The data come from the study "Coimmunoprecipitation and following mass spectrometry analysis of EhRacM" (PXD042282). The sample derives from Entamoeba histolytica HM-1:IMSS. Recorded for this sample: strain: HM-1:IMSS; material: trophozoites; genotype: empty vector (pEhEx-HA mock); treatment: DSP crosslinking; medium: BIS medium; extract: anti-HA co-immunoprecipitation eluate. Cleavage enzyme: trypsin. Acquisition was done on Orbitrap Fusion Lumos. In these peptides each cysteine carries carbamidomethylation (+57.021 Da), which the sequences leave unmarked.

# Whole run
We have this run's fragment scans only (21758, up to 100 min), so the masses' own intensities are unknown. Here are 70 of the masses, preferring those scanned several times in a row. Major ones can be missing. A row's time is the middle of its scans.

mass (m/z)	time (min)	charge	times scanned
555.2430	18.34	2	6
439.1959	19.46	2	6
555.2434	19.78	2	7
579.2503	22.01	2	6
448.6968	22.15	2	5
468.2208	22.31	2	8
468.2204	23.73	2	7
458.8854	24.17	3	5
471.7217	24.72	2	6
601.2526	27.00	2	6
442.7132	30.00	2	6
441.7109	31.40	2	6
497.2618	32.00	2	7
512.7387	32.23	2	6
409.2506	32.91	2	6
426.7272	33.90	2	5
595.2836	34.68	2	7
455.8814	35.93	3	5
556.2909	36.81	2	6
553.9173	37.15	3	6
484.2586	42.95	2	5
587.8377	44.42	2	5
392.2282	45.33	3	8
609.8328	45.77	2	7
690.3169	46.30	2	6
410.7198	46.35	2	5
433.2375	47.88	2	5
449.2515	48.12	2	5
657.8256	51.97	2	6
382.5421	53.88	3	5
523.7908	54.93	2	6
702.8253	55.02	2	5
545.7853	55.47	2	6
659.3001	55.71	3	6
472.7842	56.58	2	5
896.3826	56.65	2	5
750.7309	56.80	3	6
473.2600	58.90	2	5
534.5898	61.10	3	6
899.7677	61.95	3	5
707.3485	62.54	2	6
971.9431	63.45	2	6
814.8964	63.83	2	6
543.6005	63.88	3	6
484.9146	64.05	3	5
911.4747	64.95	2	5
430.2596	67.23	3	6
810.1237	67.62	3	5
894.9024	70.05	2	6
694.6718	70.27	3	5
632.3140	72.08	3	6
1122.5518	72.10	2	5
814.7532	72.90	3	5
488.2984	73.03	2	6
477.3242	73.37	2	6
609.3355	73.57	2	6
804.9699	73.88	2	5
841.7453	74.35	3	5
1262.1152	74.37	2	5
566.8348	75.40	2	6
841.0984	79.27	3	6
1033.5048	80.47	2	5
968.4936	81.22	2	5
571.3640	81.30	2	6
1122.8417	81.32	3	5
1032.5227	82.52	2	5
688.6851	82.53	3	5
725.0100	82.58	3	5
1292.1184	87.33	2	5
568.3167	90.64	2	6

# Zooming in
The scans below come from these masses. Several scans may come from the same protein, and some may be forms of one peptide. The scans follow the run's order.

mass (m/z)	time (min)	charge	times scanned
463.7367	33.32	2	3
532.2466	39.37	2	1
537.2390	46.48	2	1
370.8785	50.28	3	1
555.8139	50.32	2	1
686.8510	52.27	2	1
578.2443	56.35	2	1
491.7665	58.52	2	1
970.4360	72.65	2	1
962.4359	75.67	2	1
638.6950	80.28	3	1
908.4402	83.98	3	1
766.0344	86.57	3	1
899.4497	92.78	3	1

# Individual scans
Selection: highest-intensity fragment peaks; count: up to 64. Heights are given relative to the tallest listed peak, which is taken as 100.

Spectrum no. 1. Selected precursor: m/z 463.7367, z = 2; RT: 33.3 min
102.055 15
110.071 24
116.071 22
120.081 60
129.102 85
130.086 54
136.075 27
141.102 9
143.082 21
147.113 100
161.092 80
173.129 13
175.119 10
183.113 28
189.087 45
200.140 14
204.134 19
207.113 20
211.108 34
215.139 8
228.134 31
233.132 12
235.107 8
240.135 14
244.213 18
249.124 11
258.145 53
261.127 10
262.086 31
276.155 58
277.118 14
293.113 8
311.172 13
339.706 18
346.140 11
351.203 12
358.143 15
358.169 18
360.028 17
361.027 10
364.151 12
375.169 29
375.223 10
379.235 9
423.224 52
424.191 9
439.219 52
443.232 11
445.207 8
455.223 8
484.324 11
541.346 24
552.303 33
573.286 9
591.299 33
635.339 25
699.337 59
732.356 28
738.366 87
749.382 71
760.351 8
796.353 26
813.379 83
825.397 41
Peptide: LNM(ox)LYEK (prob. 99%)
Protein: Phosphoglucomutase/phosphomannomutase family protein (EHI_185280, C4M3Z6)
Fragment assignments:
- 147.113: y1
- 276.155: y2
- 439.219: y3
- 552.303: y4
- 699.337: y5
- 813.379: y6
- 228.134: b2
- 375.169: b3
- 129.102: y1-H2O
- 130.086: y1-NH3
- 258.145: y2-H2O
- 635.339: y5-CH4SO
- 749.382: y6-CH4SO
- 796.353: y6-NH3
- 211.108: b2-NH3
- 311.172: b3-CH4SO
- 358.143: b3-NH3
- 200.140: a2
- 455.223: prec-NH3++
- 424.191: int. M(ox)LY
- 102.055: imm. E
- 136.075: imm. Y

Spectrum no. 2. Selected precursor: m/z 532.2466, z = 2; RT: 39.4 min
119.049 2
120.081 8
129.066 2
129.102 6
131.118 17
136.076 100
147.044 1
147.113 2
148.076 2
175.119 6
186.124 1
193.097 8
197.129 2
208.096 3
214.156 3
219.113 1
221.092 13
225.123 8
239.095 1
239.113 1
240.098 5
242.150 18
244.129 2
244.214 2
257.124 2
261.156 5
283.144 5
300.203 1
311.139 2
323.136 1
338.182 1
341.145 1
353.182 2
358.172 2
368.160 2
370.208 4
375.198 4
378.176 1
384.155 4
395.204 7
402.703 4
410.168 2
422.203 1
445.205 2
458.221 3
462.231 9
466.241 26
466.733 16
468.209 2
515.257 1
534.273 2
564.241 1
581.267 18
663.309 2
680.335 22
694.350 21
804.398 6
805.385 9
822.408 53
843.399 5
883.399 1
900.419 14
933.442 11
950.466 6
Peptide: YGYFASNNK (prob. 99%)
Protein: Phosphoglucomutase/phosphomannomutase family protein (EHI_185280, C4M3Z6)
Fragment assignments:
- 147.113: y1
- 261.156: y2
- 375.198: y3
- 462.231: y4
- 680.335: y6
- 843.399: y7
- 422.203: y7++
- 900.419: y8
- 221.092: b2
- 384.155: b3
- 129.102: y1-H2O
- 244.129: y2-NH3
- 358.172: y3-NH3
- 445.205: y4-NH3
- 515.257: y5-H2O
- 663.309: y6-NH3
- 883.399: y8-NH3
- 193.097: a2
- 219.113: int. FA
- 283.144: int. YF-CO
- 311.139: int. YF
- 368.160: int. GYF
- 120.081: imm. F
- 136.076: imm. Y
Likely co-fragmented peptide: IQQLDAGYR, charge 2, m/z 532.28; its peaks: y1 175.119, b2 242.150, y2 338.182, b3 370.208, y3 395.204, y4 466.241, y5 581.267, y6 694.350, y7 822.408, y8 950.466

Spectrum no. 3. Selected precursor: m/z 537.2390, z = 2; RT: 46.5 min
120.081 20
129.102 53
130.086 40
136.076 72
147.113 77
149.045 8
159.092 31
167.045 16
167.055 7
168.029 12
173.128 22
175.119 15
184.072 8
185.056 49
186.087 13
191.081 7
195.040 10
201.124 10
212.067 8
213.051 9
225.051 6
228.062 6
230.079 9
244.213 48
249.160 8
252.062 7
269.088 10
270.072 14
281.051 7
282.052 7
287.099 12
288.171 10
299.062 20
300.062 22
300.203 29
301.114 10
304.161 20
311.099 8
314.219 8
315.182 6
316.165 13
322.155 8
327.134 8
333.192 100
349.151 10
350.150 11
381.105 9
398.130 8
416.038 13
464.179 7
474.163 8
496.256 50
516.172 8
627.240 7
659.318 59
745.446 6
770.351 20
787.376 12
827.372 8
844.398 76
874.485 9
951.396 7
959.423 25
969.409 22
Peptide: NN(deam)GQYYWK (prob. 98%)
Protein: Phosphoglucomutase/phosphomannomutase family protein (EHI_185280, C4M3Z6)
Fragment assignments:
- 147.113: y1
- 333.192: y2
- 496.256: y3
- 659.318: y4
- 787.376: y5
- 844.398: y6
- 959.423: y7
- 230.079: b2
- 287.099: b3
- 129.102: y1-H2O
- 130.086: y1-NH3
- 315.182: y2-H2O
- 316.165: y2-NH3
- 770.351: y5-NH3
- 827.372: y6-NH3
- 212.067: b2-H2O
- 213.051: b2-NH3
- 269.088: b3-H2O
- 270.072: b3-NH3
- 398.130: b4-NH3
- 186.087: int. GQ
- 301.114: int. N(deam)GQ
- 322.155: int. YW-CO
- 327.134: int. YY
- 349.151: int. GQY
- 350.150: int. YW
- 464.179: int. N(deam)GQY
- 136.076: imm. Y
- 159.092: imm. W

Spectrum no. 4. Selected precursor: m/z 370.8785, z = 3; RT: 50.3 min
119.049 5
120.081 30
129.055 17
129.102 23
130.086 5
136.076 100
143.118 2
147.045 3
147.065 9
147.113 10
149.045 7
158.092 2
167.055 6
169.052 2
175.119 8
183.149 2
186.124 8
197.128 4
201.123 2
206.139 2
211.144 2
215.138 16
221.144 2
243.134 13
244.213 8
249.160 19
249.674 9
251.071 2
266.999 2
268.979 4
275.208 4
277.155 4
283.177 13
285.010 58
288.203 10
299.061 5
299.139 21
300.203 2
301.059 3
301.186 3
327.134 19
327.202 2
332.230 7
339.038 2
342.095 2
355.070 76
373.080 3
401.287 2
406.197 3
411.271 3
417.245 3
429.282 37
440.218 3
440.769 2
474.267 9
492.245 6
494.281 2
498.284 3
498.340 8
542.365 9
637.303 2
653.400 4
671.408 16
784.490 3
Peptide: YYIELPGKK (prob. 99%)
Protein: Phosphoglucomutase/phosphomannomutase family protein (EHI_185280, C4M3Z6)
Fragment assignments:
- 147.113: y1
- 275.208: y2
- 332.230: y3
- 429.282: y4
- 542.365: y5
- 671.408: y6
- 784.490: y7
- 327.134: b2
- 440.218: b3
- 129.102: y1-H2O
- 130.086: y1-NH3
- 411.271: y4-H2O
- 653.400: y6-H2O
- 327.202: y6-H2O++
- 299.139: a2
- 283.177: int. PGK
- 406.197: int. YIE
- 136.076: imm. Y

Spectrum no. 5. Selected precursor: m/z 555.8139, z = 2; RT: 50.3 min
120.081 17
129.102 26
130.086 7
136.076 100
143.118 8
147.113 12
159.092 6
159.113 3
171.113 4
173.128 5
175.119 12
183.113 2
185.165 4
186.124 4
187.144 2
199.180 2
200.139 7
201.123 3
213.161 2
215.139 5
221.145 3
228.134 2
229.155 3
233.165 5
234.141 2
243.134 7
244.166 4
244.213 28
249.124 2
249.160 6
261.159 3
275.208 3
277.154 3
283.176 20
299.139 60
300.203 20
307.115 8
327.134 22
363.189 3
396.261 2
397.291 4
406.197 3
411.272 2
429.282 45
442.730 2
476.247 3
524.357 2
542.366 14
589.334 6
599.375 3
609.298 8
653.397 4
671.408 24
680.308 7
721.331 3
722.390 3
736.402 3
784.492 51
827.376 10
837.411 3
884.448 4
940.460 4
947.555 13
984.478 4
The same neutral mass as scan 4, in a different charge state and at about the same time. Recurring here: that scan's b2, y1, y2, y4, y5, y6 and y7.
Peptide: YYIELPGKK (prob. 99%)
Protein: Phosphoglucomutase/phosphomannomutase family protein (EHI_185280, C4M3Z6)
Fragment assignments:
- 147.113: y1
- 275.208: y2
- 429.282: y4
- 542.366: y5
- 671.408: y6
- 784.492: y7
- 947.555: y8
- 327.134: b2
- 129.102: y1-H2O
- 130.086: y1-NH3
- 411.272: y4-H2O
- 653.397: y6-H2O
- 299.139: a2
- 186.124: int. GK
- 215.139: int. IE-CO
- 243.134: int. IE
- 249.160: int. YI-CO
- 277.154: int. YI
- 283.176: int. PGK
- 396.261: int. LPGK
- 406.197: int. YIE
- 136.076: imm. Y

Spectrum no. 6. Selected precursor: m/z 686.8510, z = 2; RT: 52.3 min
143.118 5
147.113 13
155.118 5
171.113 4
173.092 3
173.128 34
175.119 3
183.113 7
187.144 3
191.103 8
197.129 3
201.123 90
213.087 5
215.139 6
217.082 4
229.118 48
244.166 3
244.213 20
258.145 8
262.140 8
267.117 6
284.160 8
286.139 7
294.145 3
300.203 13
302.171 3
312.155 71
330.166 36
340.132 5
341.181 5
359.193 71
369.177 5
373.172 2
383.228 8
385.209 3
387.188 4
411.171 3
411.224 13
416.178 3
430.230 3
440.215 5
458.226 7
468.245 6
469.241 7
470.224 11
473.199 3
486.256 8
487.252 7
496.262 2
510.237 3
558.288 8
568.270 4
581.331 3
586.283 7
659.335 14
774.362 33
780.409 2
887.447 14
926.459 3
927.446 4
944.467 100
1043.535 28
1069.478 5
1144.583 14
Peptide: DLTVGIDTAQPDK (prob. 99%)
Protein: Phosphoglucomutase/phosphomannomutase family protein (EHI_185280, C4M3Z6)
Fragment assignments:
- 147.113: y1
- 262.140: y2
- 359.193: y3
- 487.252: y4
- 558.288: y5
- 659.335: y6
- 774.362: y7
- 887.447: y8
- 944.467: y9
- 1043.535: y10
- 1144.583: y11
- 229.118: b2
- 330.166: b3
- 486.256: b5
- 341.181: y3-H2O
- 469.241: y4-H2O
- 470.224: y4-NH3
- 926.459: y9-H2O
- 927.446: y9-NH3
- 312.155: b3-H2O
- 411.224: b4-H2O
- 468.245: b5-H2O
- 581.331: b6-H2O
- 201.123: a2
- 302.171: a3
- 143.118: int. GI-CO
- 171.113: int. GI
- 173.092: int. TA
- 187.144: int. LT-CO
- 197.129: int. LT-H2O
- 213.087: int. PD
- 215.139: int. LT
- 217.082: int. DT
- 258.145: int. TVG
- 286.139: int. GID
- 385.209: int. VGID
- 387.188: int. GIDT
- 416.178: int. DTAQ

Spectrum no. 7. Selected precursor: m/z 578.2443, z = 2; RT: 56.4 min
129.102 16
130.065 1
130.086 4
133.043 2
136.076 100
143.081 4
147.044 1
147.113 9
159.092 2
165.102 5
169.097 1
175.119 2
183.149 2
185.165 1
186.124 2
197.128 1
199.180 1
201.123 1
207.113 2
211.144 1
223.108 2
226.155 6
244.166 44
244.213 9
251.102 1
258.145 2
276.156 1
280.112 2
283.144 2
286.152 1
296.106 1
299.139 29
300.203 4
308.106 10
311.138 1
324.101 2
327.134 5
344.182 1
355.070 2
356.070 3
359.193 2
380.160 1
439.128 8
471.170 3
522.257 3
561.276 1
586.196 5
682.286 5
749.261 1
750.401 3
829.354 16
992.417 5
Peptide: YYFCYDPK (prob. 99%)
Protein: Phosphoglucomutase/phosphomannomutase family protein (EHI_185280, C4M3Z6)
Fragment assignments:
- 147.113: y1
- 244.166: y2
- 359.193: y3
- 522.257: y4
- 682.286: y5
- 829.354: y6
- 992.417: y7
- 327.134: b2
- 129.102: y1-H2O
- 130.086: y1-NH3
- 226.155: y2-H2O
- 299.139: a2
- 280.112: int. FC-CO
- 283.144: int. YF-CO
- 296.106: int. CY-CO
- 308.106: int. FC
- 311.138: int. YF
- 324.101: int. CY
- 439.128: int. CYD
- 471.170: int. YFC
- 586.196: int. FCYD
- 133.043: imm. C(cam)
- 136.076: imm. Y

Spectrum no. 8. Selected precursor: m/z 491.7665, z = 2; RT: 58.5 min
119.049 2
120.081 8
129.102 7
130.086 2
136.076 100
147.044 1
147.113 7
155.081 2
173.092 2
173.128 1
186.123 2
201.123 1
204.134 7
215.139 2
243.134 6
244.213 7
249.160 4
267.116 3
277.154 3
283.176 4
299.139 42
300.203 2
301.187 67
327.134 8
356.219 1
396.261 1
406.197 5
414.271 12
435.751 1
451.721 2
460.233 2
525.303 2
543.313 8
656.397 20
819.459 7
Compared with scan 5, this peptide measures about 128.09 Da lighter. The peaks in common include scan 5's b2 and y1. Shifted by that mass: scan 5's y4 to 301.187 (y3 here), y5 to 414.271 (y4 here), y6 to 543.313 (y5 here), y7 to 656.397 (y6 here), y8 to 819.459 (y7 here).
Peptide: YYIELPGK (prob. 99%)
Protein: Phosphoglucomutase/phosphomannomutase family protein (EHI_185280, C4M3Z6)
Fragment assignments:
- 147.113: y1
- 204.134: y2
- 301.187: y3
- 414.271: y4
- 543.313: y5
- 656.397: y6
- 819.459: y7
- 327.134: b2
- 129.102: y1-H2O
- 130.086: y1-NH3
- 186.123: y2-H2O
- 283.176: y3-H2O
- 396.261: y4-H2O
- 525.303: y5-H2O
- 299.139: a2
- 155.081: int. PG
- 215.139: int. IE-CO
- 243.134: int. IE
- 249.160: int. YI-CO
- 277.154: int. YI
- 356.219: int. IEL
- 406.197: int. YIE
- 136.076: imm. Y

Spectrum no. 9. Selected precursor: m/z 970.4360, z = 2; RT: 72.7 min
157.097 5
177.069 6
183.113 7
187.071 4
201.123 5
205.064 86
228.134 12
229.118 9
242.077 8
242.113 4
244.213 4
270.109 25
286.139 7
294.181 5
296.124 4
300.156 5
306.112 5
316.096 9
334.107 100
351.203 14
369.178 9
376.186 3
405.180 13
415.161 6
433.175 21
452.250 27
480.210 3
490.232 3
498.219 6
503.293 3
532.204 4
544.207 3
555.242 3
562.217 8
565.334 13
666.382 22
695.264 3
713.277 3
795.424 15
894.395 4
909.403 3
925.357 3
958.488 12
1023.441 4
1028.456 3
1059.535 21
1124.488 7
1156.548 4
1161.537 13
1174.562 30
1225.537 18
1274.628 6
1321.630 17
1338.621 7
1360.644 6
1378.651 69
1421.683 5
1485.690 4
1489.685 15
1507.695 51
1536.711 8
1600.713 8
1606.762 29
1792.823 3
Peptide: M(ox)GEVEGFDTYETLTGFK (prob. 99%)
Protein: Phosphoglucomutase/phosphomannomutase family protein (EHI_185280, C4M3Z6)
Fragment assignments:
- 294.181: y2
- 351.203: y3
- 452.250: y4
- 565.334: y5
- 666.382: y6
- 795.424: y7
- 958.488: y8
- 1059.535: y9
- 1174.562: y10
- 1321.630: y11
- 1378.651: y12
- 1507.695: y13
- 1606.762: y14
- 1792.823: y16
- 205.064: b2
- 334.107: b3
- 433.175: b4
- 562.217: b5
- 1156.548: y10-H2O
- 1360.644: y12-H2O
- 1489.685: y13-H2O
- 270.109: b3-CH4SO
- 316.096: b3-H2O
- 369.178: b4-CH4SO
- 415.161: b4-H2O
- 498.219: b5-CH4SO
- 544.207: b5-H2O
- 555.242: b6-CH4SO
- 177.069: a2
- 306.112: a3
- 405.180: a4
- 187.071: int. GE
- 201.123: int. EV-CO
- 229.118: int. EV
- 286.139: int. GEV
Likely co-fragmented peptide: GVAIDFITTEEM(ox)DTINR, charge 2, m/z 970.97; its peaks: b2 157.097, b3 228.134, y4 503.293, y7 894.395, y8 1023.441, y9 1124.488, y10 1225.537, y11 1338.621, y12 1485.690, y13 1600.713

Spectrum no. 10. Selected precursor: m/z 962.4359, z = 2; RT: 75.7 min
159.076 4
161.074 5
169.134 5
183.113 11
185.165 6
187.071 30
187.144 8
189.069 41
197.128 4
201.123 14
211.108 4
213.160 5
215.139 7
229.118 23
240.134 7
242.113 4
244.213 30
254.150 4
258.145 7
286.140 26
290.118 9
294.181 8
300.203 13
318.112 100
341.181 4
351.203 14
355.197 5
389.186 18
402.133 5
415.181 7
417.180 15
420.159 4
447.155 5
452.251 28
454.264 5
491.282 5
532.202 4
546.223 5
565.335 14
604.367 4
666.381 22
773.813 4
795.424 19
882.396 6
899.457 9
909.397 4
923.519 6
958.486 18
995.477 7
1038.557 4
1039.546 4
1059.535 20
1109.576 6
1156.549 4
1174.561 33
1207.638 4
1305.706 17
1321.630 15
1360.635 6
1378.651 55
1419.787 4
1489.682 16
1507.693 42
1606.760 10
Compared with scan 9, the neutral mass is about 16.00 Da lighter. The peaks in common include that scan's y7, y8, y9, y10, y11, y12, y13 and y14. Shifted by that mass: that scan's b2 to 189.069, b3 to 318.112, b4 to 417.180, b5 to 546.223.
Peptide: MGEVEGFDTYETLTGFK (prob. 99%)
Protein: Phosphoglucomutase/phosphomannomutase family protein (EHI_185280, C4M3Z6)
Fragment assignments:
- 294.181: y2
- 351.203: y3
- 452.251: y4
- 565.335: y5
- 666.381: y6
- 795.424: y7
- 958.486: y8
- 1059.535: y9
- 1174.561: y10
- 1321.630: y11
- 1378.651: y12
- 1507.693: y13
- 1606.760: y14
- 189.069: b2
- 318.112: b3
- 417.180: b4
- 546.223: b5
- 1156.549: y10-H2O
- 1360.635: y12-H2O
- 1489.682: y13-H2O
- 161.074: a2
- 290.118: a3
- 389.186: a4
- 159.076: int. TG
- 187.071: int. GE
- 201.123: int. EV-CO
- 211.108: int. EV-H2O
- 229.118: int. EV
- 286.140: int. GEV
- 415.181: int. GEVE
Likely co-fragmented peptide: LTGTVIDSGDGVTHIIPVADGYVIGSSIK, charge 3, m/z 962.18; its peaks: b2 215.139, y5 491.282, y6 604.367, y9 923.519, y11 1109.576, y13 1305.706

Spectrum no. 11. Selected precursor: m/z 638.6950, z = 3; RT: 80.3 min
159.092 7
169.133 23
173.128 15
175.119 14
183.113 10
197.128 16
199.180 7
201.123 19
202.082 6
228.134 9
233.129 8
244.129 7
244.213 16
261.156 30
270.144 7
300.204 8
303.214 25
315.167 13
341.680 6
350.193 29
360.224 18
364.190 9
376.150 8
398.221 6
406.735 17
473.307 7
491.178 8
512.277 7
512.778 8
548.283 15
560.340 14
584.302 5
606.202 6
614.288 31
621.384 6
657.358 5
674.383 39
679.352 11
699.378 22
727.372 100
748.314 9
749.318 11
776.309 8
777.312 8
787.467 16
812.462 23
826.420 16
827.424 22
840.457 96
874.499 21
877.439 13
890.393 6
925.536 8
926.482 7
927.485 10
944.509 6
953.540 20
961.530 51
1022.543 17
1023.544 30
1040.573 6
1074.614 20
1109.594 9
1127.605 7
Peptide: IDRDNLLLSSLNSLVNK (prob. 99%)
Protein: HECT-type E3 ubiquitin transferase (EHI_187180, C4LVT5)
Fragment assignments:
- 261.156: y2
- 360.224: y3
- 473.307: y4
- 560.340: y5
- 674.383: y6
- 787.467: y7
- 874.499: y8
- 961.530: y9
- 1074.614: y10
- 614.288: b5
- 727.372: b6
- 364.190: b6++
- 840.457: b7
- 953.540: b8
- 1040.573: b9
- 1127.605: b10
- 244.129: y2-NH3
- 657.358: y6-NH3
- 944.509: y9-NH3
- 1023.544: b9-NH3
- 512.277: b9-NH3++
- 1109.594: b10-H2O
- 201.123: a2
- 699.378: a6
- 812.462: a7
- 202.082: int. NS
- 228.134: int. NL
- 315.167: int. SLN
- 512.778: b9-NH3++ iso1

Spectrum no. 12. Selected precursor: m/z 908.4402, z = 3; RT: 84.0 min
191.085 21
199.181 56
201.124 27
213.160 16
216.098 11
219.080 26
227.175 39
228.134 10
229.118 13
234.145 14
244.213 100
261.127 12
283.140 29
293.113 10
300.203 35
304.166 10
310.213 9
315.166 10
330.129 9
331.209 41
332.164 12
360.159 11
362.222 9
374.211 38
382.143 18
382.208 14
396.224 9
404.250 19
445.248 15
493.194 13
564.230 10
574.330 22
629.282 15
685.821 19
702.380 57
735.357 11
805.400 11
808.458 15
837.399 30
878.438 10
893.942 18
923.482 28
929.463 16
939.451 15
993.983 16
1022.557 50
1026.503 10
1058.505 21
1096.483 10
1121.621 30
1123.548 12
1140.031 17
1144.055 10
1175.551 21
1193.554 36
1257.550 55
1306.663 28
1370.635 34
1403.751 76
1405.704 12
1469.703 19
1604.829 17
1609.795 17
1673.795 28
Peptide: LLM(ox)AYEEAIGFVIGNM(ox)SYDKDGVR (prob. 99%)
Protein: Phosphoglucomutase/phosphomannomutase family protein (EHI_185280, C4M3Z6)
Fragment assignments:
- 331.209: y3
- 574.330: y5
- 939.451: y8
- 1257.550: y11
- 629.282: y11++
- 1370.635: y12
- 685.821: y12++
- 1469.703: y13
- 735.357: y13++
- 1673.795: y15
- 837.399: y15++
- 893.942: y16++
- 929.463: y17++
- 993.983: y18++
- 1058.505: y19++
- 1140.031: y20++
- 1175.551: y21++
- 227.175: b2
- 374.211: b3
- 445.248: b4
- 1193.554: y11-CH4SO
- 1405.704: y13-CH4SO
- 1609.795: y15-CH4SO
- 805.400: y15-CH4SO++
- 1026.503: y19-CH4SO++
- 310.213: b3-CH4SO
- 199.181: a2
- 304.166: int. GFV
- 330.129: int. EEA
- 332.164: int. LM(ox)A
- 382.143: int. M(ox)AY
- 493.194: int. AYEE

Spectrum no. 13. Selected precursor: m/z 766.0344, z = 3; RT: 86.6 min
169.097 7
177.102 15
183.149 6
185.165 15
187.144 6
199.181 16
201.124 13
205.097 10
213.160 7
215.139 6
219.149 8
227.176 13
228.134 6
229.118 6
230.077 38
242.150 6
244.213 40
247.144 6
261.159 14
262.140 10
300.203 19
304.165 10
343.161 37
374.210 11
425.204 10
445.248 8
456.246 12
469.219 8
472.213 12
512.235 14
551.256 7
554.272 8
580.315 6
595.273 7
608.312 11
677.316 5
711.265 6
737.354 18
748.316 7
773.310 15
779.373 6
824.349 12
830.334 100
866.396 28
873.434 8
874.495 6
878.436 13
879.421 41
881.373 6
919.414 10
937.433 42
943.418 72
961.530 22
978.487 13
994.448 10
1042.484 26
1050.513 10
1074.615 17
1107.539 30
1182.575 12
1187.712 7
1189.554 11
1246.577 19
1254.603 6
Compared with scan 12, this peptide measures about 427.22 Da lighter. Shared peaks include that scan's b2, b3 and b4. Shifted by that mass, divided by the ion's charge: that scan's y8 to 512.235 (y4 here), y11 to 830.334 (y7 here), y12 to 943.418 (y8 here), y12++ to 472.213 (y8++ here), y13 to 1042.484 (y9 here).
Peptide: LLM(ox)AYEEAIGFVIGNM(ox)SYDK (prob. 99%)
Protein: Phosphoglucomutase/phosphomannomutase family protein (EHI_185280, C4M3Z6)
Fragment assignments:
- 262.140: y2
- 425.204: y3
- 512.235: y4
- 773.310: y6
- 830.334: y7
- 943.418: y8
- 472.213: y8++
- 1042.484: y9
- 1189.554: y10
- 1246.577: y11
- 227.176: b2
- 374.210: b3
- 445.248: b4
- 608.312: b5
- 737.354: b6
- 866.396: b7
- 937.433: b8
- 1050.513: b9
- 1107.539: b10
- 1254.603: b11
- 595.273: y5-CH4SO
- 879.421: y8-CH4SO
- 978.487: y9-CH4SO
- 1182.575: y11-CH4SO
- 873.434: b8-CH4SO
- 919.414: b8-H2O
- 199.181: a2
- 580.315: a5
- 177.102: int. GF-CO
- 185.165: int. VI-CO
- 205.097: int. GF
- 213.160: int. VI
- 219.149: int. FV-CO
- 242.150: int. AIG
- 247.144: int. FV
- 304.165: int. GFV

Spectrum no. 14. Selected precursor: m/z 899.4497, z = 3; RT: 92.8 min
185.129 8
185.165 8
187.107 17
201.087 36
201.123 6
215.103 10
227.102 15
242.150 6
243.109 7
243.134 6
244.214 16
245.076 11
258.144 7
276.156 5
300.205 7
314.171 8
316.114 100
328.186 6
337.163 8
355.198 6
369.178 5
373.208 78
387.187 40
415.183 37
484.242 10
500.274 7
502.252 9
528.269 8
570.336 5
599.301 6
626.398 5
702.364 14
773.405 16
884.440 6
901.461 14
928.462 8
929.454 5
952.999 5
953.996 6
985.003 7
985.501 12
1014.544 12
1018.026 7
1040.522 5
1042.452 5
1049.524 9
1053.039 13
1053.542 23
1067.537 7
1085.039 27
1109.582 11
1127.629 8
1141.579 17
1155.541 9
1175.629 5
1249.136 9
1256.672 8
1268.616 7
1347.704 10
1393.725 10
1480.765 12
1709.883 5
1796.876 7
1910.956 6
Peptide: AEDVIAELM(ox)DLSHELLQASLEPEK (prob. 99%)
Protein: Phosphoglucomutase/phosphomannomutase family protein (EHI_185280, C4M3Z6)
Fragment assignments:
- 276.156: y2
- 373.208: y3
- 187.107: y3++
- 502.252: y4
- 702.364: y6
- 773.405: y7
- 901.461: y8
- 1014.544: y9
- 1127.629: y10
- 1256.672: y11
- 1393.725: y12
- 1480.765: y13
- 928.462: y16++
- 985.003: y17++
- 1049.524: y18++
- 1085.039: y19++
- 1141.579: y20++
- 201.087: b2
- 316.114: b3
- 415.183: b4
- 528.269: b5
- 599.301: b6
- 258.144: y2-H2O
- 355.198: y3-H2O
- 484.242: y4-H2O
- 884.440: y8-NH3
- 952.999: y17-CH4SO++
- 1040.522: y18-H2O++
- 1053.039: y19-CH4SO++
- 1109.582: y20-CH4SO++
- 387.187: a4
- 500.274: a5
- 185.129: int. IA
- 201.123: int. LS
- 215.103: int. DV
- 227.102: int. EP
- 242.150: int. LQ
- 243.134: int. EL
- 245.076: int. ED
- 314.171: int. IAE
- 328.186: int. DVI
- 985.501: y17++ iso1
- 1053.542: y19-CH4SO++ iso1

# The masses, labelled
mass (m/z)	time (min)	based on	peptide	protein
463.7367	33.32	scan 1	LNM(ox)LYEK	Phosphoglucomutase/phosphomannomutase family protein (C4M3Z6)
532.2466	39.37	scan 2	YGYFASNNK	Phosphoglucomutase/phosphomannomutase family protein (C4M3Z6)
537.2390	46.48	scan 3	NN(deam)GQYYWK	Phosphoglucomutase/phosphomannomutase family protein (C4M3Z6)
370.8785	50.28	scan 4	YYIELPGKK	Phosphoglucomutase/phosphomannomutase family protein (C4M3Z6)
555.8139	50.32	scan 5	YYIELPGKK	Phosphoglucomutase/phosphomannomutase family protein (C4M3Z6)
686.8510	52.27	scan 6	DLTVGIDTAQPDK	Phosphoglucomutase/phosphomannomutase family protein (C4M3Z6)
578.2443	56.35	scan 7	YYFCYDPK	Phosphoglucomutase/phosphomannomutase family protein (C4M3Z6)
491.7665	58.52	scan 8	YYIELPGK	Phosphoglucomutase/phosphomannomutase family protein (C4M3Z6)
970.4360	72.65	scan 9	M(ox)GEVEGFDTYETLTGFK	Phosphoglucomutase/phosphomannomutase family protein (C4M3Z6)
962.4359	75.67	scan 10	MGEVEGFDTYETLTGFK	Phosphoglucomutase/phosphomannomutase family protein (C4M3Z6)
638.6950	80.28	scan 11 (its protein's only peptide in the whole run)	IDRDNLLLSSLNSLVNK	HECT-type E3 ubiquitin transferase (C4LVT5) (rests on one peptide)
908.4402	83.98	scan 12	LLM(ox)AYEEAIGFVIGNM(ox)SYDKDGVR	Phosphoglucomutase/phosphomannomutase family protein (C4M3Z6)
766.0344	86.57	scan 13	LLM(ox)AYEEAIGFVIGNM(ox)SYDK	Phosphoglucomutase/phosphomannomutase family protein (C4M3Z6)
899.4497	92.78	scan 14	AEDVIAELM(ox)DLSHELLQASLEPEK	Phosphoglucomutase/phosphomannomutase family protein (C4M3Z6)

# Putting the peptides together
- Scans 1, 2, 3, 4, 5, 6, 7, 8, 9, 10, 12, 13 and 14: 11 peptides of Phosphoglucomutase/phosphomannomutase family protein (EHI_185280, C4M3Z6). These scans cover residues 371-387, 404-427, 450-473, 484-491, 502-514, 550-558 and 562-585 of its 594 residues.